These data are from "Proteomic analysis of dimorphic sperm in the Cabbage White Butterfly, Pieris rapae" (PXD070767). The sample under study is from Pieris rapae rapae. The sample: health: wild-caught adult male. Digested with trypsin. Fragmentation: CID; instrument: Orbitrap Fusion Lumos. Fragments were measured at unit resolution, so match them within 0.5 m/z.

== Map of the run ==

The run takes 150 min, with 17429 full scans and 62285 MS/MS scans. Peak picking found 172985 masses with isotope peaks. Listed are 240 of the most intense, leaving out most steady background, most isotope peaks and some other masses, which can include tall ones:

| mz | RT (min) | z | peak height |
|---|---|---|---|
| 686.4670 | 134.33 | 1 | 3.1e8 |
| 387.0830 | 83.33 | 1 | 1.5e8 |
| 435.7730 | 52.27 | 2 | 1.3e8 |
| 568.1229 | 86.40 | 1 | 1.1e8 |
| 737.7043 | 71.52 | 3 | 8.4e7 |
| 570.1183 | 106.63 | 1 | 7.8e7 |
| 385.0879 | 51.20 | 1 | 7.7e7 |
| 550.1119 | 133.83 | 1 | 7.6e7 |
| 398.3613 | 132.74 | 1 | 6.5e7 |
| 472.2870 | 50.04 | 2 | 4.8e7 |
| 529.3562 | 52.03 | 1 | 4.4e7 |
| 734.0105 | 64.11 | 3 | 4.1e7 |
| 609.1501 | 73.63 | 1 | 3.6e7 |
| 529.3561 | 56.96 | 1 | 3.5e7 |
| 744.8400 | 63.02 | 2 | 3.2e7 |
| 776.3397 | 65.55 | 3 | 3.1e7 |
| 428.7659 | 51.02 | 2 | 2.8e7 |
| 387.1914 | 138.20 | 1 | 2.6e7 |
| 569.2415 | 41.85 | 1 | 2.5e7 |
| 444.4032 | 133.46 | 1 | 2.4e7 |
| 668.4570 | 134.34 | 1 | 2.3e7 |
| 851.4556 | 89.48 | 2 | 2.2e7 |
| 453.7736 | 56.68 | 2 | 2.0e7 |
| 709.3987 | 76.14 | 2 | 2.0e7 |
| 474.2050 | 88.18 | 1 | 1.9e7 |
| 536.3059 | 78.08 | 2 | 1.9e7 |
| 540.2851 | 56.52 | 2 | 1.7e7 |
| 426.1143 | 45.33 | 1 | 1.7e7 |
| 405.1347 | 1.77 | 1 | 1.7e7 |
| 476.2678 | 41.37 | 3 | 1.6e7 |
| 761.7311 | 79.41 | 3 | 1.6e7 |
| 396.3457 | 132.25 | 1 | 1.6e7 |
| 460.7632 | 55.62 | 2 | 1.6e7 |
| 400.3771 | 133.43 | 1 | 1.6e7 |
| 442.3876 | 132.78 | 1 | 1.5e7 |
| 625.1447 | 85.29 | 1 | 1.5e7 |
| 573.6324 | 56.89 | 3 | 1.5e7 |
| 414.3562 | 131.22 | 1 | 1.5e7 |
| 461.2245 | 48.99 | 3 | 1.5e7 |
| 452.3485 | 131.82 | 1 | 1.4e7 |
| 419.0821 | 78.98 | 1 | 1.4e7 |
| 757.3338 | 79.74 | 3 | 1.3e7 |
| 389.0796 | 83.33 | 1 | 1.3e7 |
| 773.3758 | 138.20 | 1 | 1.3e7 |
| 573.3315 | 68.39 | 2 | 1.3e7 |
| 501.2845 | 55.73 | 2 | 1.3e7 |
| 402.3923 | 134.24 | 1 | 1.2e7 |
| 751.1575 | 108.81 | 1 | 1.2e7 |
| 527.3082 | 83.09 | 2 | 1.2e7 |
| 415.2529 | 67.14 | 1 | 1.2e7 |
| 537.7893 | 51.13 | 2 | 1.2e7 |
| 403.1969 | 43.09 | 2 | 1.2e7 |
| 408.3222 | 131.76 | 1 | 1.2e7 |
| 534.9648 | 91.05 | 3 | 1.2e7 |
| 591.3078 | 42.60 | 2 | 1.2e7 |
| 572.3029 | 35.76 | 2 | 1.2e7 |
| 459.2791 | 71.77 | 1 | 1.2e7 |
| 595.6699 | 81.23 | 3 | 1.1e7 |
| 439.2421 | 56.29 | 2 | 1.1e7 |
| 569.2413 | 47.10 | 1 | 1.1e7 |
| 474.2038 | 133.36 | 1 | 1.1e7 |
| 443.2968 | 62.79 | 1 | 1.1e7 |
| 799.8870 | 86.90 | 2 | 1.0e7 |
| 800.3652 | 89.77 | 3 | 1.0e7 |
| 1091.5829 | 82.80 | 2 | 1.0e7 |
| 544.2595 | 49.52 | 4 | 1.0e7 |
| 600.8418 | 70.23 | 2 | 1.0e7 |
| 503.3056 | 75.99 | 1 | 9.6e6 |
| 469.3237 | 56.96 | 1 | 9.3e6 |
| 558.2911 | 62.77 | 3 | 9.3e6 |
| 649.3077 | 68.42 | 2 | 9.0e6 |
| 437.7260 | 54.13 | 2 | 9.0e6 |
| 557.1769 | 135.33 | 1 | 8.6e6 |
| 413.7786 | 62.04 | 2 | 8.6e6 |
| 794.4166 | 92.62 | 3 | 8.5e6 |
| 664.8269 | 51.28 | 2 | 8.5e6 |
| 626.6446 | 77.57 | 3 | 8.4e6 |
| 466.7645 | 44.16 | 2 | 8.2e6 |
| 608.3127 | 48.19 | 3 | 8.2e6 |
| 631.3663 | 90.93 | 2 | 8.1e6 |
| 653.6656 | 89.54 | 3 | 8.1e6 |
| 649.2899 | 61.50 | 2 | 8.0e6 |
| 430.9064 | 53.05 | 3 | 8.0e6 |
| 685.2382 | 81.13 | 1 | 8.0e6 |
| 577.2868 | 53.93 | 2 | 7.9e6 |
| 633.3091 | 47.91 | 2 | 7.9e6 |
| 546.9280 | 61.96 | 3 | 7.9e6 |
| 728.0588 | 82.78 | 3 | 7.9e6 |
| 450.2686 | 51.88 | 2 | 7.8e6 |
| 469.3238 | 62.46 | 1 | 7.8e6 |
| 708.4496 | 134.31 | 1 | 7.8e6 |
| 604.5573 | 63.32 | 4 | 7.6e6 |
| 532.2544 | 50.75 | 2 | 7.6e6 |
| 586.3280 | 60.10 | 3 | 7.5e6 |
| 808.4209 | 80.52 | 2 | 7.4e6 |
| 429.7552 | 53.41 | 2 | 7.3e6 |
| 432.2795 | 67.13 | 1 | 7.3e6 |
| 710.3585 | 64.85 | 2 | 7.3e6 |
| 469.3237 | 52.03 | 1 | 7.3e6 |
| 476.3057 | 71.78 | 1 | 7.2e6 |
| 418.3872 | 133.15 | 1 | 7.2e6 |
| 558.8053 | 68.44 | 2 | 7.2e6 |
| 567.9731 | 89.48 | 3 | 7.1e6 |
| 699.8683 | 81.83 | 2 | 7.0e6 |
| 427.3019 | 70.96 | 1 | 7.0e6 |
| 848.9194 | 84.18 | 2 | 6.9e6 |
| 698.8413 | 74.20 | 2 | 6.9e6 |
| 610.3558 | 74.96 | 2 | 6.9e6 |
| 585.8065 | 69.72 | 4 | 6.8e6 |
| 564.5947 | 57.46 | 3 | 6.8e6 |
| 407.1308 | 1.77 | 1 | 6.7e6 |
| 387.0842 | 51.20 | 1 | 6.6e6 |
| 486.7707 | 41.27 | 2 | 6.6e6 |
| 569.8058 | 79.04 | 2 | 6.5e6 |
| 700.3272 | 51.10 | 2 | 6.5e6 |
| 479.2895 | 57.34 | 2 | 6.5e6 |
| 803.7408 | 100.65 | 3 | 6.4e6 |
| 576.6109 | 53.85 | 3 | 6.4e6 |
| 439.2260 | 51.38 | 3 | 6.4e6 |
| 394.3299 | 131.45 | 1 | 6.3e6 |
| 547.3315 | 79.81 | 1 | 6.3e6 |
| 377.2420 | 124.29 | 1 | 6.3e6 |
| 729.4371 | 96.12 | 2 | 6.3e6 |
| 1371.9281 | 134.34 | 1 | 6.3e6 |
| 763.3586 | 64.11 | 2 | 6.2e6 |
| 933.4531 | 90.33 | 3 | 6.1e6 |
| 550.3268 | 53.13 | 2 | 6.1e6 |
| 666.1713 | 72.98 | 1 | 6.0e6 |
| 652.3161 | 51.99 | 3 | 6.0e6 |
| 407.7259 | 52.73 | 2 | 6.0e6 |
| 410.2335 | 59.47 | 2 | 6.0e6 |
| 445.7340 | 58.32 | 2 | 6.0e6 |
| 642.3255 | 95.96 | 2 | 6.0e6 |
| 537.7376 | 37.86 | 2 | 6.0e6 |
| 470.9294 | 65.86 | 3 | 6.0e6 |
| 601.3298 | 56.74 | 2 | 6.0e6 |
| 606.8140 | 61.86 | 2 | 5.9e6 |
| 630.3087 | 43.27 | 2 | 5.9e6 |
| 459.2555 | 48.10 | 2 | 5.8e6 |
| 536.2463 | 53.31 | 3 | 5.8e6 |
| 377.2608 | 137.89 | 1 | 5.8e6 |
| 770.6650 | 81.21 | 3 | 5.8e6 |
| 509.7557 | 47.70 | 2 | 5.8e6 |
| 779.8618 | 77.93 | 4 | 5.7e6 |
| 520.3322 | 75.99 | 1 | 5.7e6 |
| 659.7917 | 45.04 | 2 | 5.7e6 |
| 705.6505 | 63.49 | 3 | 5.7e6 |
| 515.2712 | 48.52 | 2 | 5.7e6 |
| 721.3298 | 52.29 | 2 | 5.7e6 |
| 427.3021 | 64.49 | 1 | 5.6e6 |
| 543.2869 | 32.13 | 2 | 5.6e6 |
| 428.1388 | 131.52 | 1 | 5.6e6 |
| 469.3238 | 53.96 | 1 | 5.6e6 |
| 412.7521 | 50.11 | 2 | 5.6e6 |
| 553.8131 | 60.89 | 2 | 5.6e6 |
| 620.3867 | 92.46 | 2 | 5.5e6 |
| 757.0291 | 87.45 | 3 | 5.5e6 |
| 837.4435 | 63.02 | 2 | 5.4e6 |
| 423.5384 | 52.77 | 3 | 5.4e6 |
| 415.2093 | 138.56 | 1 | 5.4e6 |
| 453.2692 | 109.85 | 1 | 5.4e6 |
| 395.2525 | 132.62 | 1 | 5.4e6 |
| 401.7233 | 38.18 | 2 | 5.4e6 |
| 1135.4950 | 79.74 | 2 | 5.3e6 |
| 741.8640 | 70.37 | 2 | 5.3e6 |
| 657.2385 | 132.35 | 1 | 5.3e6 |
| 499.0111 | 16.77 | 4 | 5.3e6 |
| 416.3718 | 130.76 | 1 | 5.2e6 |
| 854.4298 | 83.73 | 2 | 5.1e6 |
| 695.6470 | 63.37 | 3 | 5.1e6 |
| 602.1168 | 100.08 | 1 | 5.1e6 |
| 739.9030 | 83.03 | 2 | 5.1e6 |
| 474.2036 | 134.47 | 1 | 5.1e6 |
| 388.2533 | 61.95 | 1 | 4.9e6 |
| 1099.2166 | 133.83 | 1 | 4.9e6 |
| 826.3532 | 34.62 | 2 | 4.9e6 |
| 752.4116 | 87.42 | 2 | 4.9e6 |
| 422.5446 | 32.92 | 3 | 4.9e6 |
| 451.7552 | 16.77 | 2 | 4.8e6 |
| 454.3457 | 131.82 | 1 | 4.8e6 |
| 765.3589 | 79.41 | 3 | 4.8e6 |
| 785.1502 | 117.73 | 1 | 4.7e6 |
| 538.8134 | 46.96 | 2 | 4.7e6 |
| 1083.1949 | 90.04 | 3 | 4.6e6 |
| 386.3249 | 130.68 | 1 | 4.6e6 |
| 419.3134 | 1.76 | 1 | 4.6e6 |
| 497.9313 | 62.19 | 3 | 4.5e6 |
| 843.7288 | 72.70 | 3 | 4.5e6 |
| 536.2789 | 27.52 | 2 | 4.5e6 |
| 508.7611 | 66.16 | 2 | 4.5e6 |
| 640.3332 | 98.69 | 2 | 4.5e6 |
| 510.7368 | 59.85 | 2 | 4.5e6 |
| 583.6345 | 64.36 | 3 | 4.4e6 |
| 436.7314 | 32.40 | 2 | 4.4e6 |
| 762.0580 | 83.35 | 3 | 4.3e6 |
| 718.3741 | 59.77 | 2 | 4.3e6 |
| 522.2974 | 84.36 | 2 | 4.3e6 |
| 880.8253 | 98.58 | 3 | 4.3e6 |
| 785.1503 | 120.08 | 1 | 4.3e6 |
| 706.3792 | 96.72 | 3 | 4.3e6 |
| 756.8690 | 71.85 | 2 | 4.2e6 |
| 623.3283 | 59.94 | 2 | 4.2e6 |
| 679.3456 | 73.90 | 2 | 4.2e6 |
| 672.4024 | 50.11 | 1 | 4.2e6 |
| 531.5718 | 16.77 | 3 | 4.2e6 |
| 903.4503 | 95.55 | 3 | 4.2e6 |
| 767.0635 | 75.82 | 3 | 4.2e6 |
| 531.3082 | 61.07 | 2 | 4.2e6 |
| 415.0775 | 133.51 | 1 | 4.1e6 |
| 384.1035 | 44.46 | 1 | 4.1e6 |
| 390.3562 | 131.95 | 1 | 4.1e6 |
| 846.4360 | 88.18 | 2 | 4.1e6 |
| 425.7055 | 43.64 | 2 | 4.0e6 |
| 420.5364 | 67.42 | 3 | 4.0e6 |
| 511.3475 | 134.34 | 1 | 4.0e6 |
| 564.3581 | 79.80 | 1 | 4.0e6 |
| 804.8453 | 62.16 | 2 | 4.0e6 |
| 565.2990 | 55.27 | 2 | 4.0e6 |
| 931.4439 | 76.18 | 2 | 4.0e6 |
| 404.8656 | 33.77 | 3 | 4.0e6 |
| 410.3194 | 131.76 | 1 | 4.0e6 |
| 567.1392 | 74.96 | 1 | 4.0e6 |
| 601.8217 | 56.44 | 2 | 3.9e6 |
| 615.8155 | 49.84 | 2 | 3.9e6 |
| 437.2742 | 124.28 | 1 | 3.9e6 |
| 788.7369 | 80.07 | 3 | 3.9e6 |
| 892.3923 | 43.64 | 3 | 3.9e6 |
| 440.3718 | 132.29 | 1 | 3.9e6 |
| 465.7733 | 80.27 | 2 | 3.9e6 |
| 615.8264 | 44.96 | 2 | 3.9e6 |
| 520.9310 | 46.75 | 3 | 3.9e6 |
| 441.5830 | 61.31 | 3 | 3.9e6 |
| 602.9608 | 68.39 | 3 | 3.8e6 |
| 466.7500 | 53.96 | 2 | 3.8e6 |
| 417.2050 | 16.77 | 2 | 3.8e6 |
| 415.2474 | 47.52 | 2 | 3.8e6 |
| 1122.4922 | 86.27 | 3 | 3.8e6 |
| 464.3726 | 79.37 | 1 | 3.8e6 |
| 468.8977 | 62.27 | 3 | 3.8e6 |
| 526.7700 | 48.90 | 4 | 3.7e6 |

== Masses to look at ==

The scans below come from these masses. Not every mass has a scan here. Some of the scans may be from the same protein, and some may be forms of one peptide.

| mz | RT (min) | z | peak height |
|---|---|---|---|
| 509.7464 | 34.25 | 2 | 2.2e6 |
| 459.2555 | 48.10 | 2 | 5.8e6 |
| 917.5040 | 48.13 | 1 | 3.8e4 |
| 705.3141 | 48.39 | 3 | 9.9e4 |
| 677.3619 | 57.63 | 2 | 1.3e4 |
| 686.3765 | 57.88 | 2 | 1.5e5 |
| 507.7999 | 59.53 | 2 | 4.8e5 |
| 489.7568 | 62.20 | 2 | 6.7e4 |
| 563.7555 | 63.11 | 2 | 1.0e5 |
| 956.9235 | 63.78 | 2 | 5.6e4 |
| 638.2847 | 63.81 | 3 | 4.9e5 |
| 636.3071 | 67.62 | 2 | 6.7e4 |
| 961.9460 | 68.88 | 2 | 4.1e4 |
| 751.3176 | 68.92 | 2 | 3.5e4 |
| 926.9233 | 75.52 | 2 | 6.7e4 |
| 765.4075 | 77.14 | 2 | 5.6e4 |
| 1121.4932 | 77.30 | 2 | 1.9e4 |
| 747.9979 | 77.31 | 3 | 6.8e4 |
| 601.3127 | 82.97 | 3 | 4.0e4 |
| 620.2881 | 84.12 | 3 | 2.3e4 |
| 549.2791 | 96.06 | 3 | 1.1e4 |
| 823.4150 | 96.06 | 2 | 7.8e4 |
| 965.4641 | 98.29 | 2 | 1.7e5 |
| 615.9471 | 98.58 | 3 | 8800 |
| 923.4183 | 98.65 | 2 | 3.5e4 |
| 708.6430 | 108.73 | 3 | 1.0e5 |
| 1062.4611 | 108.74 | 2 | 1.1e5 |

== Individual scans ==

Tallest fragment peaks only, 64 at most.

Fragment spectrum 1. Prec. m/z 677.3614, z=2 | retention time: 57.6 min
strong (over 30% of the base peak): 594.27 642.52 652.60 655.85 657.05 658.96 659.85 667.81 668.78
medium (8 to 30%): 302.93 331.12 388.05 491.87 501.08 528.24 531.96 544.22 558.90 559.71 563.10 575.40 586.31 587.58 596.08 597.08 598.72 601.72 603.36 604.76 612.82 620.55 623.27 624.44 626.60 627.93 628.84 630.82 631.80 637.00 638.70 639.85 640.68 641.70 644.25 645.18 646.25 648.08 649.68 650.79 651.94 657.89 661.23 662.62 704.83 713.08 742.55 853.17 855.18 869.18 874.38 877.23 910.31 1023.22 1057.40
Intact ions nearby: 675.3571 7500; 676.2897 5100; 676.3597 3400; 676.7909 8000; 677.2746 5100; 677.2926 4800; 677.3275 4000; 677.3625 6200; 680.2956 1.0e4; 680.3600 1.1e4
Candidate peptides:
1. HC(cam)ETVIGIIPSK	tentative, 50%
2. other	tentative, 50%
Ions assigned: 668.78 [parent-H2O++] | 331.12 [y3] | 528.24 [b4] | 910.31 [b8]

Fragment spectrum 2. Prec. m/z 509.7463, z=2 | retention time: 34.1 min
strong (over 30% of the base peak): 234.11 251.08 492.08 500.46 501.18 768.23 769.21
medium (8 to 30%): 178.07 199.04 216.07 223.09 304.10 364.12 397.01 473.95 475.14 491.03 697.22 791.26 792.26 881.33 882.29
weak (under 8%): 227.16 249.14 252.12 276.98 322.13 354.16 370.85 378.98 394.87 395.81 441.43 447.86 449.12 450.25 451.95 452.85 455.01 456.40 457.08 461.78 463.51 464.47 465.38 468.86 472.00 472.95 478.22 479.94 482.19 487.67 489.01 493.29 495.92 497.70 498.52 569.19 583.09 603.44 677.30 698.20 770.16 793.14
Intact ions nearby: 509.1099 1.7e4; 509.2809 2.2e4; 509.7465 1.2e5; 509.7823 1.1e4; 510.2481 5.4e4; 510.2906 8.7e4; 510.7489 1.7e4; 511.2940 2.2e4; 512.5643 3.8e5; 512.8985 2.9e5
Candidate peptides:
1. HLANTFC(cam)R	firm, 98%
Ions assigned: 768.23 [y6] | 251.08 [b2] | 500.46 [parent-H2O++] | 769.21 [y6 iso1] | 881.33 [y7] | 223.09 [a2] | 882.29 [y7 iso1] | 697.22 [y5] | 304.10 [b3-H2O] | 698.20 [y5 iso1] | 322.13 [b3] | 482.19 [y3] | 583.09 [y4]

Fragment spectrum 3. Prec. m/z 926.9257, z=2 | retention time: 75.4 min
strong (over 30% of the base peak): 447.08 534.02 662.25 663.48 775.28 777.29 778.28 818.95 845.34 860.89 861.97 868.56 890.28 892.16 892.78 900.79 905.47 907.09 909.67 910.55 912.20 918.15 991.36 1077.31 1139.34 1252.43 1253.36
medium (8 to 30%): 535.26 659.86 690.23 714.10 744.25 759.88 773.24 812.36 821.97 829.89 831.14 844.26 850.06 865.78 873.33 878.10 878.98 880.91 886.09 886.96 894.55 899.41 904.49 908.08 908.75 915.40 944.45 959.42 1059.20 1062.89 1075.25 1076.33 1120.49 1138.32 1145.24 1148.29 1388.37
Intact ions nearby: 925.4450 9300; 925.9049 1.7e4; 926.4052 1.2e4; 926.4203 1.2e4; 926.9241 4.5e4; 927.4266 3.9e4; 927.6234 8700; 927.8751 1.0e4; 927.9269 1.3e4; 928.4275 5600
Candidate peptides:
1. EGVDSLNFSELQQAC(cam)R	good, 90%
Ions assigned: 1252.43 [y10] | 918.15 [parent-H2O++] | 991.36 [y8] | 662.25 [y5] | 775.28 [y6] | 534.02 [y4] | 1253.36 [y10 iso1] | 844.26 [b8-H2O] | 1138.32 [y9]

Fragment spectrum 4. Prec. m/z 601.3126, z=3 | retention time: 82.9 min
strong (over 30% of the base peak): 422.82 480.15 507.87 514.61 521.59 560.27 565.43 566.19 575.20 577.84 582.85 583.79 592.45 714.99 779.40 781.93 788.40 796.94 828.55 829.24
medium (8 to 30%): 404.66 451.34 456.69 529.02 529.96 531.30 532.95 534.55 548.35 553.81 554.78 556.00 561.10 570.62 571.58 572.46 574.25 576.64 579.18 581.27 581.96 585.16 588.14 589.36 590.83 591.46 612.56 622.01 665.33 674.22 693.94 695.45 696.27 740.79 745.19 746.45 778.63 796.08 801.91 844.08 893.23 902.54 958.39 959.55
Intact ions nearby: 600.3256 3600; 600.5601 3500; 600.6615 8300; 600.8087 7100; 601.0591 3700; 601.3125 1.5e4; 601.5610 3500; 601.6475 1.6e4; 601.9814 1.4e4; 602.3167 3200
Candidate peptides:
1. RDELC(cam)AVGLDLWQVK	firm, 99%
Ions assigned: 828.55 [b14++] | 560.27 [y4] | 480.15 [y8++] | 507.87 [b9++] | 788.40 [y6] | 422.82 [b7++] | 714.99 [b12++] | 745.19 [b6] | 451.34 [b8++ or y7++] | 958.39 [y8] | 674.22 [b5] | 561.10 [y4 iso1] | 622.01 [b11++] | 959.55 [y8 iso1]

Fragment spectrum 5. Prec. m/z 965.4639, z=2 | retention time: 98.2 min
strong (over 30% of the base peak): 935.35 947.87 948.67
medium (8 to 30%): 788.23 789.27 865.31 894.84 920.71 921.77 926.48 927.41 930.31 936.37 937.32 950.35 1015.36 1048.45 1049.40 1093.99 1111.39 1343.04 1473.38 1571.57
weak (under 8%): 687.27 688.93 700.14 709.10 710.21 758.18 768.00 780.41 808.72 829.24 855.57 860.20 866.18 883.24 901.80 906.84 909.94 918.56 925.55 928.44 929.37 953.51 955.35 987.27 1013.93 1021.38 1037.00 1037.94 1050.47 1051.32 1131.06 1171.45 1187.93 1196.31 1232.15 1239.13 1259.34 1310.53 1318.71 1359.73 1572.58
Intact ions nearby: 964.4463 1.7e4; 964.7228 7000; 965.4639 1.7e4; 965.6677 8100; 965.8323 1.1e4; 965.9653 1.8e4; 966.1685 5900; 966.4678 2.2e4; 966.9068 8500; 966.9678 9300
Candidate peptides:
1. SGTIFDNFLFTDDPAAAK	good, 90%
Ions assigned: 935.35 [y9] | 936.37 [y9 iso1] | 788.23 [y8] | 921.77 [y17++] | 1048.45 [y10] | 1473.38 [b13] | 865.31 [b8-NH3] | 1571.57 [y14] | 1572.58 [y14 iso1] | 687.27 [y7]

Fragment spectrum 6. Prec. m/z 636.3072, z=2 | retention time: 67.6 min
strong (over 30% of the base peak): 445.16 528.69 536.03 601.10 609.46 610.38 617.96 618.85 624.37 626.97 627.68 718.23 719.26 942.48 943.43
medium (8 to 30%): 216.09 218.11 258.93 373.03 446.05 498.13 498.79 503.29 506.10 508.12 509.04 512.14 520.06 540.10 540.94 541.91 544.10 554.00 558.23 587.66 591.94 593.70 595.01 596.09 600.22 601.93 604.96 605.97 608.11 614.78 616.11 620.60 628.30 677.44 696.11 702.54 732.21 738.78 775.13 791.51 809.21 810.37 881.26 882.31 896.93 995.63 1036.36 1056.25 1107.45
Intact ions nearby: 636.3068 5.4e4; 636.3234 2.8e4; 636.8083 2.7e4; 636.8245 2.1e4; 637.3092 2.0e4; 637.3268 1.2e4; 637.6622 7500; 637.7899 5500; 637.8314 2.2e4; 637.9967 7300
Candidate peptides:
1. EFNYC(cam)INIAK	firm, 99%
Ions assigned: 626.97 [parent-H2O++] | 718.23 [y6] | 445.16 [y4] | 536.03 [b4-H2O] | 719.26 [y6 iso1] | 558.23 [y5] | 373.03 [b3-H2O] | 881.26 [y7] | 498.13 [y8++] | 1107.45 [b9-H2O] | 1036.36 [b8-H2O] | 809.21 [b6-H2O] | 446.05 [y4 iso1] | 696.11 [b5-H2O] | 258.93 [b2-H2O] | 554.00 [b4] | 882.31 [y7 iso1] | 218.11 [y2]

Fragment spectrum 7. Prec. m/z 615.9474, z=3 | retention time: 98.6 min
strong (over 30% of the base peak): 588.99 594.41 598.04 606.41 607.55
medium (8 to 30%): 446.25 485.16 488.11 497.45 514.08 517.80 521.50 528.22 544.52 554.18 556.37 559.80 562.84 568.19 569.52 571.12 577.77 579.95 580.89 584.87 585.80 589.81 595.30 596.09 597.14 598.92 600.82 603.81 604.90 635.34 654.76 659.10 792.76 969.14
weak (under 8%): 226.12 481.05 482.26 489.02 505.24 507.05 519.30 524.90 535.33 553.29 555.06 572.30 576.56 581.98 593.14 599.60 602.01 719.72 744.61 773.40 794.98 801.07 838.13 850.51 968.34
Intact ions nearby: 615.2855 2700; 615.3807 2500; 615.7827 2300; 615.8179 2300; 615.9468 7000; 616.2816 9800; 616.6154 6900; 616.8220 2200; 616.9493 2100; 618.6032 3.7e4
Candidate peptides:
1. FDPQGNFMANFMEAVK	good, 90%
Ions assigned: 594.41 [y10++] | 659.10 [b6] | 635.34 [b11++] | 792.76 [y14++] | 488.11 [b4] | 528.22 [b5-NH3] | 446.25 [y4] | 838.13 [y7]

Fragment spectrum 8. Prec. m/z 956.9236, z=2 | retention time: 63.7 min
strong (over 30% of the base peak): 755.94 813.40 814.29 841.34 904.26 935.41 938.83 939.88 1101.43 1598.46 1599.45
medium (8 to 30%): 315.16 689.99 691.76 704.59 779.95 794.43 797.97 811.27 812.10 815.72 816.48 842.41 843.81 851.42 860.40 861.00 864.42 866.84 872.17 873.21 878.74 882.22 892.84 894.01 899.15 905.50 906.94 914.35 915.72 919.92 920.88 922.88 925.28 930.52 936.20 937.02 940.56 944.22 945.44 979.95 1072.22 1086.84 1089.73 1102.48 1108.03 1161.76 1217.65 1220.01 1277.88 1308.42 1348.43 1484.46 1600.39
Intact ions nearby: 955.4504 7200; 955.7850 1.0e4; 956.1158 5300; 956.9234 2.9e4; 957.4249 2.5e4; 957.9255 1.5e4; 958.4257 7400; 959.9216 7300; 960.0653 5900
Candidate peptides:
1. TADDYMDMEGVVRDPAK	good, 90%
Ions assigned: 1598.46 [b14] | 755.94 [y13++] | 1599.45 [b14 iso1] | 813.40 [y14++] | 841.34 [y8] | 1101.43 [y10] | 315.16 [y3] | 1102.48 [y10 iso1] | 842.41 [y8 iso1] | 812.10 [b7] | 1072.22 [b9] | 925.28 [b8-H2O]

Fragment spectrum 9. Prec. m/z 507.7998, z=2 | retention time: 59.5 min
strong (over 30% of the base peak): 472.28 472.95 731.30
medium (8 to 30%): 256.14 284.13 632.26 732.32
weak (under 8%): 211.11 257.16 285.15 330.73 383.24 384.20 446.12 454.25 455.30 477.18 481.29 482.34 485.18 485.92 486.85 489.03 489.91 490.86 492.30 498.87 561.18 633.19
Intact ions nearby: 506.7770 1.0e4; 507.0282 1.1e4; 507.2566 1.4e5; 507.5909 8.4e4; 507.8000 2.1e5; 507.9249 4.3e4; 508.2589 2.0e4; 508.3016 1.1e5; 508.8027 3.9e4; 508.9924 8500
Candidate peptides:
1. (cam)-LIVADSIAR	fair, 70%
2. other	speculative, 30%
Ions assigned: 731.30 [y7] | 256.14 [a2] | 284.13 [b2] | 732.32 [y7 iso1] | 632.26 [y6] | 383.24 [b3] | 498.87 [parent-H2O++] | 633.19 [y6 iso1] | 561.18 [y5] | 454.25 [b4] | 384.20 [b3 iso1]

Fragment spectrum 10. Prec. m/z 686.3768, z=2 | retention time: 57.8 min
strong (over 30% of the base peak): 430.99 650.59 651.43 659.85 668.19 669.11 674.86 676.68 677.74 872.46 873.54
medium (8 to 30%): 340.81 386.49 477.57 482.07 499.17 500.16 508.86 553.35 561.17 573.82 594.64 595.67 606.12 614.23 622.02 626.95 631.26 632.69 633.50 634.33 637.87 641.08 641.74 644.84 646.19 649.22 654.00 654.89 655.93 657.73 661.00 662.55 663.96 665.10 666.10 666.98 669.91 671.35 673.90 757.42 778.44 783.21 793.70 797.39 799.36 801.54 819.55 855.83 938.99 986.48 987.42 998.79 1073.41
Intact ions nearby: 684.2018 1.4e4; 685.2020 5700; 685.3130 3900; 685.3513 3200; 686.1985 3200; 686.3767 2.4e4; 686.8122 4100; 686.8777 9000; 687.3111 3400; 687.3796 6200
Candidate peptides:
1. ALNSNPTLATIEK	firm, 99%
Ions assigned: 872.46 [y8] | 677.74 [parent-H2O++] | 873.54 [y8 iso1] | 500.16 [b5] | 986.48 [y9] | 482.07 [b5-H2O] | 757.42 [y7-H2O] | 1073.41 [y10] | 987.42 [y9 iso1] | 561.17 [y5]

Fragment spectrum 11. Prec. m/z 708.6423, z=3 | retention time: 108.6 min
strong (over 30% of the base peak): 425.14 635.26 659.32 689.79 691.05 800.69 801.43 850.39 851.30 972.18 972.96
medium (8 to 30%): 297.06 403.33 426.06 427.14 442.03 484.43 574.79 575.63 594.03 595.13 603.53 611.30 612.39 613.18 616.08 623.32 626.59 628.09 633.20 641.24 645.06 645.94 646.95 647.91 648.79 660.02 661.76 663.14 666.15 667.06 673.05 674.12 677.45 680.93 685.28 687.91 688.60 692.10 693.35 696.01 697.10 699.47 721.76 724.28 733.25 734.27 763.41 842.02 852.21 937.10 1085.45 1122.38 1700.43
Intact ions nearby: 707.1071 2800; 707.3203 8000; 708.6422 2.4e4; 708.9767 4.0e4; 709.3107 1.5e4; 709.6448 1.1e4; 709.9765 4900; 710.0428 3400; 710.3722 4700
Compared with scan 7, the neutral mass is about 278.08 Da heavier. Shared peaks include scan 7's b6 and b11++. Shifted by that mass, divided by the ion's charge: that scan's y4 to 724.28 (y6 here), y10++ to 733.25 (y12++ here).
Candidate peptides:
1. FDPQGNFMANFMEAVKDY	firm, 99%
Ions assigned: 425.14 [y3] | 850.39 [b15++] | 972.18 [b17++] | 800.69 [b14++] | 659.32 [b6] | 635.26 [b11++] | 297.06 [y2] | 733.25 [y12++] | 660.02 [y11++] | 724.28 [y6] | 641.24 [b6-H2O] | 426.06 [y3 iso1] | 1122.38 [b10]

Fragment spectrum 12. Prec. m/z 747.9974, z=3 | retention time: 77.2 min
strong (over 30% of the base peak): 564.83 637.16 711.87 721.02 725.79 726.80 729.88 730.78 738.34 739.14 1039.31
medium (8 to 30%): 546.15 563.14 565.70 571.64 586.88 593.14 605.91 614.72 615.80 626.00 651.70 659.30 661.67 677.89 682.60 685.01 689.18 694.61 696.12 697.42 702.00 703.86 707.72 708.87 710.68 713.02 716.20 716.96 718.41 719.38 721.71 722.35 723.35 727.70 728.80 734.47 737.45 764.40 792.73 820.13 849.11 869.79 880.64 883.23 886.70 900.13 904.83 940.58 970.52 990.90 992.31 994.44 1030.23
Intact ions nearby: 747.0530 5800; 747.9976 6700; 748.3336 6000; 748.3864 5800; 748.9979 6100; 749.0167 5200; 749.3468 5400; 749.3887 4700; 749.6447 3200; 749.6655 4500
Candidate peptides:
1. AM(ox)TDC(cam)FLDSGPC(cam)DPIAQSIK	good, 90%
Ions assigned: 564.83 [y10++] | 637.16 [y12++] | 1039.31 [b9-H2O or b19-H2O++] | 694.61 [y13++] | 659.30 [y6] | 849.11 [b15++]

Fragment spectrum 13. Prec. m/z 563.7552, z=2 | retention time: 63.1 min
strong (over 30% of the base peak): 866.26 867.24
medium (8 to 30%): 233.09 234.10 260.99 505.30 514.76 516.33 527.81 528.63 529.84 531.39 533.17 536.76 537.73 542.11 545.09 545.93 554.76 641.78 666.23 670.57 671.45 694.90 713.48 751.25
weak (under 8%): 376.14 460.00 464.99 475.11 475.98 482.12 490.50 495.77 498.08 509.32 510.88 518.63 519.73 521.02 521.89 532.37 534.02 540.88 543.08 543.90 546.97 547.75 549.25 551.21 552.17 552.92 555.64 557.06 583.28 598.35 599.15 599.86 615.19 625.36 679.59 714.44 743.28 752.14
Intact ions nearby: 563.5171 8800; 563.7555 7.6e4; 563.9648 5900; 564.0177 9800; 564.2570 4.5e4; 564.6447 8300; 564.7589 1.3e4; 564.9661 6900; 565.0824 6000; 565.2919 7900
Candidate peptides:
1. FLDDSWESK	good, 95%
Ions assigned: 866.26 [y7] | 867.24 [y7 iso1] | 233.09 [a2] | 554.76 [parent-H2O++] | 260.99 [b2] | 751.25 [y6] | 549.25 [y4] | 752.14 [y6 iso1] | 376.14 [b3]

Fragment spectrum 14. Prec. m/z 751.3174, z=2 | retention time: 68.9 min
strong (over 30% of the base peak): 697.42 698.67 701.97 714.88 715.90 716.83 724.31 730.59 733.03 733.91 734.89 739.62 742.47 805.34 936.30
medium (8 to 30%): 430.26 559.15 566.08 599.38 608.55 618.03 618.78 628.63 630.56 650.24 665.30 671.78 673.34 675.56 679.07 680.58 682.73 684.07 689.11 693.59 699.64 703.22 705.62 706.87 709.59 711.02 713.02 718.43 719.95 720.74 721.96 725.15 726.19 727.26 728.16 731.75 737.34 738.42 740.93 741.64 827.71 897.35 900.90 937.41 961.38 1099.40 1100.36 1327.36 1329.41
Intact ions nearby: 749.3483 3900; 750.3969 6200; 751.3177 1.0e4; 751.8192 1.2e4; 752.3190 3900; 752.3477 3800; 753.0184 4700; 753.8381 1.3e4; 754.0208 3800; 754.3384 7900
Candidate peptides:
1. TADDYMDMEGVVR	firm, 99%
Ions assigned: 742.47 [parent-H2O++] | 936.30 [y8] | 805.34 [y7] | 697.42 [b6] | 430.26 [y4] | 566.08 [b5] | 937.41 [y8 iso1] | 1099.40 [y9] | 1329.41 [y11] | 673.34 [y6-NH3] | 665.30 [y11++] | 1100.36 [y9 iso1] | 559.15 [y5] | 1327.36 [b12]

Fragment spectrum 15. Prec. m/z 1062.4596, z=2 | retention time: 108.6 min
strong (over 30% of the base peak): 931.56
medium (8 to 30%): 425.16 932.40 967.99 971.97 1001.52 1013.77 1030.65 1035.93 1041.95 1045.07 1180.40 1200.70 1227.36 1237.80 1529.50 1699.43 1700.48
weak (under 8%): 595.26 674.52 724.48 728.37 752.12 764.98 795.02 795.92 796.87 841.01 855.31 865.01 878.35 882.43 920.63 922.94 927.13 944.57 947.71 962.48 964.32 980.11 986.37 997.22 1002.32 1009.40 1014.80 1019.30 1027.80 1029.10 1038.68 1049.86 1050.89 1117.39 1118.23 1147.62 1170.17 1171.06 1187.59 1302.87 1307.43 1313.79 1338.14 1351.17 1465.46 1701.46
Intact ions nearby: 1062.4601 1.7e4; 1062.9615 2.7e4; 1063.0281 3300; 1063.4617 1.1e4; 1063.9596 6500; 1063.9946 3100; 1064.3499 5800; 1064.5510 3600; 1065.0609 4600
Candidate peptides:
1. FDPQGNFMANFMEAVKDY	firm, 99%
Ions assigned: 931.56 [y16++] | 1699.43 [b15] | 971.97 [b17++] | 425.16 [y3] | 1529.50 [b13] | 1700.48 [b15 iso1] | 855.31 [y7] | 1187.59 [y10] | 595.26 [y5] | 1465.46 [y12]

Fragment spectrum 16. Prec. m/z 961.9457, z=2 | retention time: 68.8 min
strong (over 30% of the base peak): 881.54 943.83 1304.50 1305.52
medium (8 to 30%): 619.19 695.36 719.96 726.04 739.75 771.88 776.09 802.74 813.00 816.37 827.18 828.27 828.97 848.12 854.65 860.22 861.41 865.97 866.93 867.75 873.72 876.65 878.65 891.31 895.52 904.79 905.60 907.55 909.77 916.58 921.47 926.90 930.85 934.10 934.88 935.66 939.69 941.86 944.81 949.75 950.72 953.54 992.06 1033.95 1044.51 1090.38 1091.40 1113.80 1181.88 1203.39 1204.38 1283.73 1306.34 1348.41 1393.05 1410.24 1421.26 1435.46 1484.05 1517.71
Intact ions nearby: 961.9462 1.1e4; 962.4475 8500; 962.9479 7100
Candidate peptides:
1. LYENVTLDDDDDGPTLK	good, 90%
Ions assigned: 1304.50 [y12] | 1305.52 [y12 iso1] | 1203.39 [y11] | 905.60 [y16++] | 619.19 [b5] | 1090.38 [y10] | 860.22 [y8] | 816.37 [b7-NH3] | 1517.71 [y14]

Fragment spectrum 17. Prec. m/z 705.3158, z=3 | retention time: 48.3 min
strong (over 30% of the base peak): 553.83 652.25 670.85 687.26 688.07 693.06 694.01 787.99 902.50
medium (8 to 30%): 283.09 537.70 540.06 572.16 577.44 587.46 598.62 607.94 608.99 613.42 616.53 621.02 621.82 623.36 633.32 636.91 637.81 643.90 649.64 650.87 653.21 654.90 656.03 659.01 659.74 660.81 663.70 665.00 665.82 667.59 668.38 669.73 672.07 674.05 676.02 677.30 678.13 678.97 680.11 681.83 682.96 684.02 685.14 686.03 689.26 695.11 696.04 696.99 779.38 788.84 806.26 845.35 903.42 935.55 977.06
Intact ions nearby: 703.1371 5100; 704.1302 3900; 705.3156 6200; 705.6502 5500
Candidate peptides:
1. FYNDPEEDKGLQTSEDAR	good, 90%
Ions assigned: 902.50 [y16++] | 787.99 [y14++] | 540.06 [b4] | 654.90 [b11++] | 845.35 [y15++] | 283.09 [a2] | 678.13 [y6] | 806.26 [y7] | 577.44 [y5]

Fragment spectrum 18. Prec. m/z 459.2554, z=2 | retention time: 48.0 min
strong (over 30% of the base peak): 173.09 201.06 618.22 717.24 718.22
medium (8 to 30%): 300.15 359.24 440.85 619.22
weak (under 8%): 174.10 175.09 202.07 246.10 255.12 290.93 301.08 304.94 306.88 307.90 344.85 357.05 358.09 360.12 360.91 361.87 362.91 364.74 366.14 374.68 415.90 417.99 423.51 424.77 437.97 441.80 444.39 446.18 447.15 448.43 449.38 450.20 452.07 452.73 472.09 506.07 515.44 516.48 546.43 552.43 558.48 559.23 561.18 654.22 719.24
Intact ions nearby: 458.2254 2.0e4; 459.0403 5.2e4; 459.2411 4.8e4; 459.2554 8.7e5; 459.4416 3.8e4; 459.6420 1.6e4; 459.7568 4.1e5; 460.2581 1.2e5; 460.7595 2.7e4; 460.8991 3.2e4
Candidate peptides:
1. SIVGDSIAR	firm, 99%
Ions assigned: 717.24 [y7] | 173.09 [a2] | 201.06 [b2] | 618.22 [y6] | 718.22 [y7 iso1] | 359.24 [y3 or y7++] | 300.15 [b3] | 619.22 [y6 iso1] | 561.18 [y5] | 450.20 [parent-H2O++] | 446.18 [y4] | 559.23 [b6] | 357.05 [b4] | 472.09 [b5] | 246.10 [y2]

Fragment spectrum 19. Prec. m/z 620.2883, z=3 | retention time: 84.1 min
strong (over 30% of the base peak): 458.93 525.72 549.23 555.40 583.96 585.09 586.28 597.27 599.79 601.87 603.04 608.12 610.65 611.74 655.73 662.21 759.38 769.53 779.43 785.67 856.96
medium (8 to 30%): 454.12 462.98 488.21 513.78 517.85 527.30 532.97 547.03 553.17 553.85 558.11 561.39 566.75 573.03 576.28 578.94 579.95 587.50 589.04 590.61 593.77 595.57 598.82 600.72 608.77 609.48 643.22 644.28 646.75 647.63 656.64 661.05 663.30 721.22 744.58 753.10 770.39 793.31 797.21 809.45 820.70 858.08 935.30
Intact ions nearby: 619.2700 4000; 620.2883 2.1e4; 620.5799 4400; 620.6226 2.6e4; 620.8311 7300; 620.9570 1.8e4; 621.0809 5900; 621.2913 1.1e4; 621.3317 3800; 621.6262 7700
Candidate peptides:
1. DKDQGVYEDFLEC(cam)LK	firm, 99%
Ions assigned: 856.96 [b14++] | 549.23 [y4] | 655.73 [b11++] | 525.72 [b9++] | 662.21 [y5] | 608.77 [y9++] | 643.22 [b6] | 809.45 [y6] | 935.30 [b8] | 462.98 [y7++] | 527.30 [y8++ or b5-NH3] | 663.30 [y5 iso1]

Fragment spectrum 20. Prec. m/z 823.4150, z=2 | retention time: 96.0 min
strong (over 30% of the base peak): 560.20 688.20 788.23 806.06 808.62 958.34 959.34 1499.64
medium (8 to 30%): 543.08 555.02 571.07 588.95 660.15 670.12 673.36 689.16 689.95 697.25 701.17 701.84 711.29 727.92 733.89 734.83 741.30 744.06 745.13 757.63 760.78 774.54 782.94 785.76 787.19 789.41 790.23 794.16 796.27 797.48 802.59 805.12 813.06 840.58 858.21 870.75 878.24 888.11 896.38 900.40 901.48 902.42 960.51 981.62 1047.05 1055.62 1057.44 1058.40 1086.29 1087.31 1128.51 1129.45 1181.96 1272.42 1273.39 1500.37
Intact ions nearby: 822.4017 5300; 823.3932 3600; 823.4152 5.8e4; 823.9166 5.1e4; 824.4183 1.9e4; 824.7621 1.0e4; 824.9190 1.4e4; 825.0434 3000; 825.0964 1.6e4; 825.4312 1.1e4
Relative to scan 4, the neutral mass is about 156.10 Da lighter. Shared peaks include that scan's y4, y6 and y8. Shifted by that mass: that scan's b6 to 588.95 (b5 here).
Candidate peptides:
1. DELC(cam)AVGLDLWQVK	firm, 99%
Ions assigned: 958.34 [y8] | 688.20 [b6] | 788.23 [y6] | 560.20 [y4] | 1499.64 [b13] | 1057.44 [y9] | 1058.40 [y9 iso1] | 789.41 [y6 iso1] | 1086.29 [b10] | 588.95 [b5] | 673.36 [y5] | 858.21 [b8] | 1087.31 [b10 iso1] | 670.12 [b6-H2O] | 689.16 [b6 iso1] | 745.13 [b7] | 1272.42 [b11] | 660.15 [a6] | 571.07 [b5-H2O] | 1128.51 [y10] | 543.08 [y4-NH3]

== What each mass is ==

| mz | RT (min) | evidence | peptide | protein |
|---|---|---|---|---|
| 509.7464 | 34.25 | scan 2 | HLANTFC(cam)R | Chemosensory protein 19 (A0A5B8GTG9) |
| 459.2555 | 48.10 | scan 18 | SIVGDSIAR | a variant or close relative of Chemosensory protein 19 (A0A5B8GTG9) |
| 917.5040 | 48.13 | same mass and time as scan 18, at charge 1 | SIVGDSIAR | a variant or close relative of Chemosensory protein 19 (A0A5B8GTG9) |
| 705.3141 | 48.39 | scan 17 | FYNDPEEDKGLQTSEDAR | Calreticulin (G8XR25) |
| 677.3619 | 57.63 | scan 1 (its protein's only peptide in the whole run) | HC(cam)ETVIGIIPSK (only a guess) | Paired domain-containing protein (A0A9P0XF97), if the peptide is right (rests on one peptide) |
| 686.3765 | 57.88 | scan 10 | ALNSNPTLATIEK | Myosin light chain alkali (A0A9P0SZX1) |
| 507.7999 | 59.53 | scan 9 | (cam)-LIVADSIAR (uncertain) | Chemosensory protein 19 (A0A5B8GTG9), if the peptide is right |
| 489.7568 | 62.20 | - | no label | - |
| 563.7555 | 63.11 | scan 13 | FLDDSWESK | Calreticulin (G8XR25) |
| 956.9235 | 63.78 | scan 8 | TADDYMDMEGVVRDPAK | Chemosensory protein 19 (A0A5B8GTG9) |
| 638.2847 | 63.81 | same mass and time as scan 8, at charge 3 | TADDYMDMEGVVRDPAK | Chemosensory protein 19 (A0A5B8GTG9) |
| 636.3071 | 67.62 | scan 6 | EFNYC(cam)INIAK | PPIase cyclophilin-type domain-containing protein (A0A821VA06) |
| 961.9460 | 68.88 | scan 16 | LYENVTLDDDDDGPTLK | PPIase cyclophilin-type domain-containing protein (A0A821VA06) |
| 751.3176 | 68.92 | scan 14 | TADDYMDMEGVVR | Chemosensory protein 19 (A0A5B8GTG9) |
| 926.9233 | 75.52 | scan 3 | EGVDSLNFSELQQAC(cam)R | Letm1 RBD domain-containing protein (A0A9P0TYB2) |
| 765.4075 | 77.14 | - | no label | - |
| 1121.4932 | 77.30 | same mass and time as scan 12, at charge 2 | AM(ox)TDC(cam)FLDSGPC(cam)DPIAQSIK | Chemosensory protein 19 (A0A5B8GTG9) |
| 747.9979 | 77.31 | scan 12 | AM(ox)TDC(cam)FLDSGPC(cam)DPIAQSIK | Chemosensory protein 19 (A0A5B8GTG9) |
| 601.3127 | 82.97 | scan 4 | RDELC(cam)AVGLDLWQVK | Calreticulin (G8XR25) |
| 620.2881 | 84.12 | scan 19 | DKDQGVYEDFLEC(cam)LK | Myosin light chain alkali (A0A9P0SZX1) |
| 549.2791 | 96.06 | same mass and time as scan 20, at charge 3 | DELC(cam)AVGLDLWQVK | Calreticulin (G8XR25) |
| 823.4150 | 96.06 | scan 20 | DELC(cam)AVGLDLWQVK | Calreticulin (G8XR25) |
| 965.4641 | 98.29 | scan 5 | SGTIFDNFLFTDDPAAAK | Calreticulin (G8XR25) |
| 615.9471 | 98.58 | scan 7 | FDPQGNFMANFMEAVK | Chemosensory protein 19 (A0A5B8GTG9) |
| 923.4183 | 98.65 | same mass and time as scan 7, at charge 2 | FDPQGNFMANFMEAVK | Chemosensory protein 19 (A0A5B8GTG9) |
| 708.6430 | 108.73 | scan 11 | FDPQGNFMANFMEAVKDY | Chemosensory protein 19 (A0A5B8GTG9) |
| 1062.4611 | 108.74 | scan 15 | FDPQGNFMANFMEAVKDY | Chemosensory protein 19 (A0A5B8GTG9) |

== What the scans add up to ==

- Scans 2, 7, 8, 11, 12, 14, 15 and 18: 7 peptides of Chemosensory protein 19 (A0A5B8GTG9, Pieris rapae) or of its close relatives. Scan 9 may belong here too.
- Scans 4, 5, 13, 17 and 20: 5 peptides of Calreticulin (G8XR25, Pieris rapae). These scans cover residues 27-35, 56-73 and 308-340 of its 397 residues.
- Scans 6 and 16: 2 peptides of PPIase cyclophilin-type domain-containing protein (PMACD_LOCUS11522, A0A821VA06, Pieris macdunnoughi). These scans cover residues 67-76 and 704-720 of its 868 residues.
- Scans 10 and 19: 2 peptides of Myosin light chain alkali (PIBRA_LOCUS1980, A0A9P0SZX1, Pieris brassicae). These scans cover residues 38-50 and 77-91 of its 171 residues.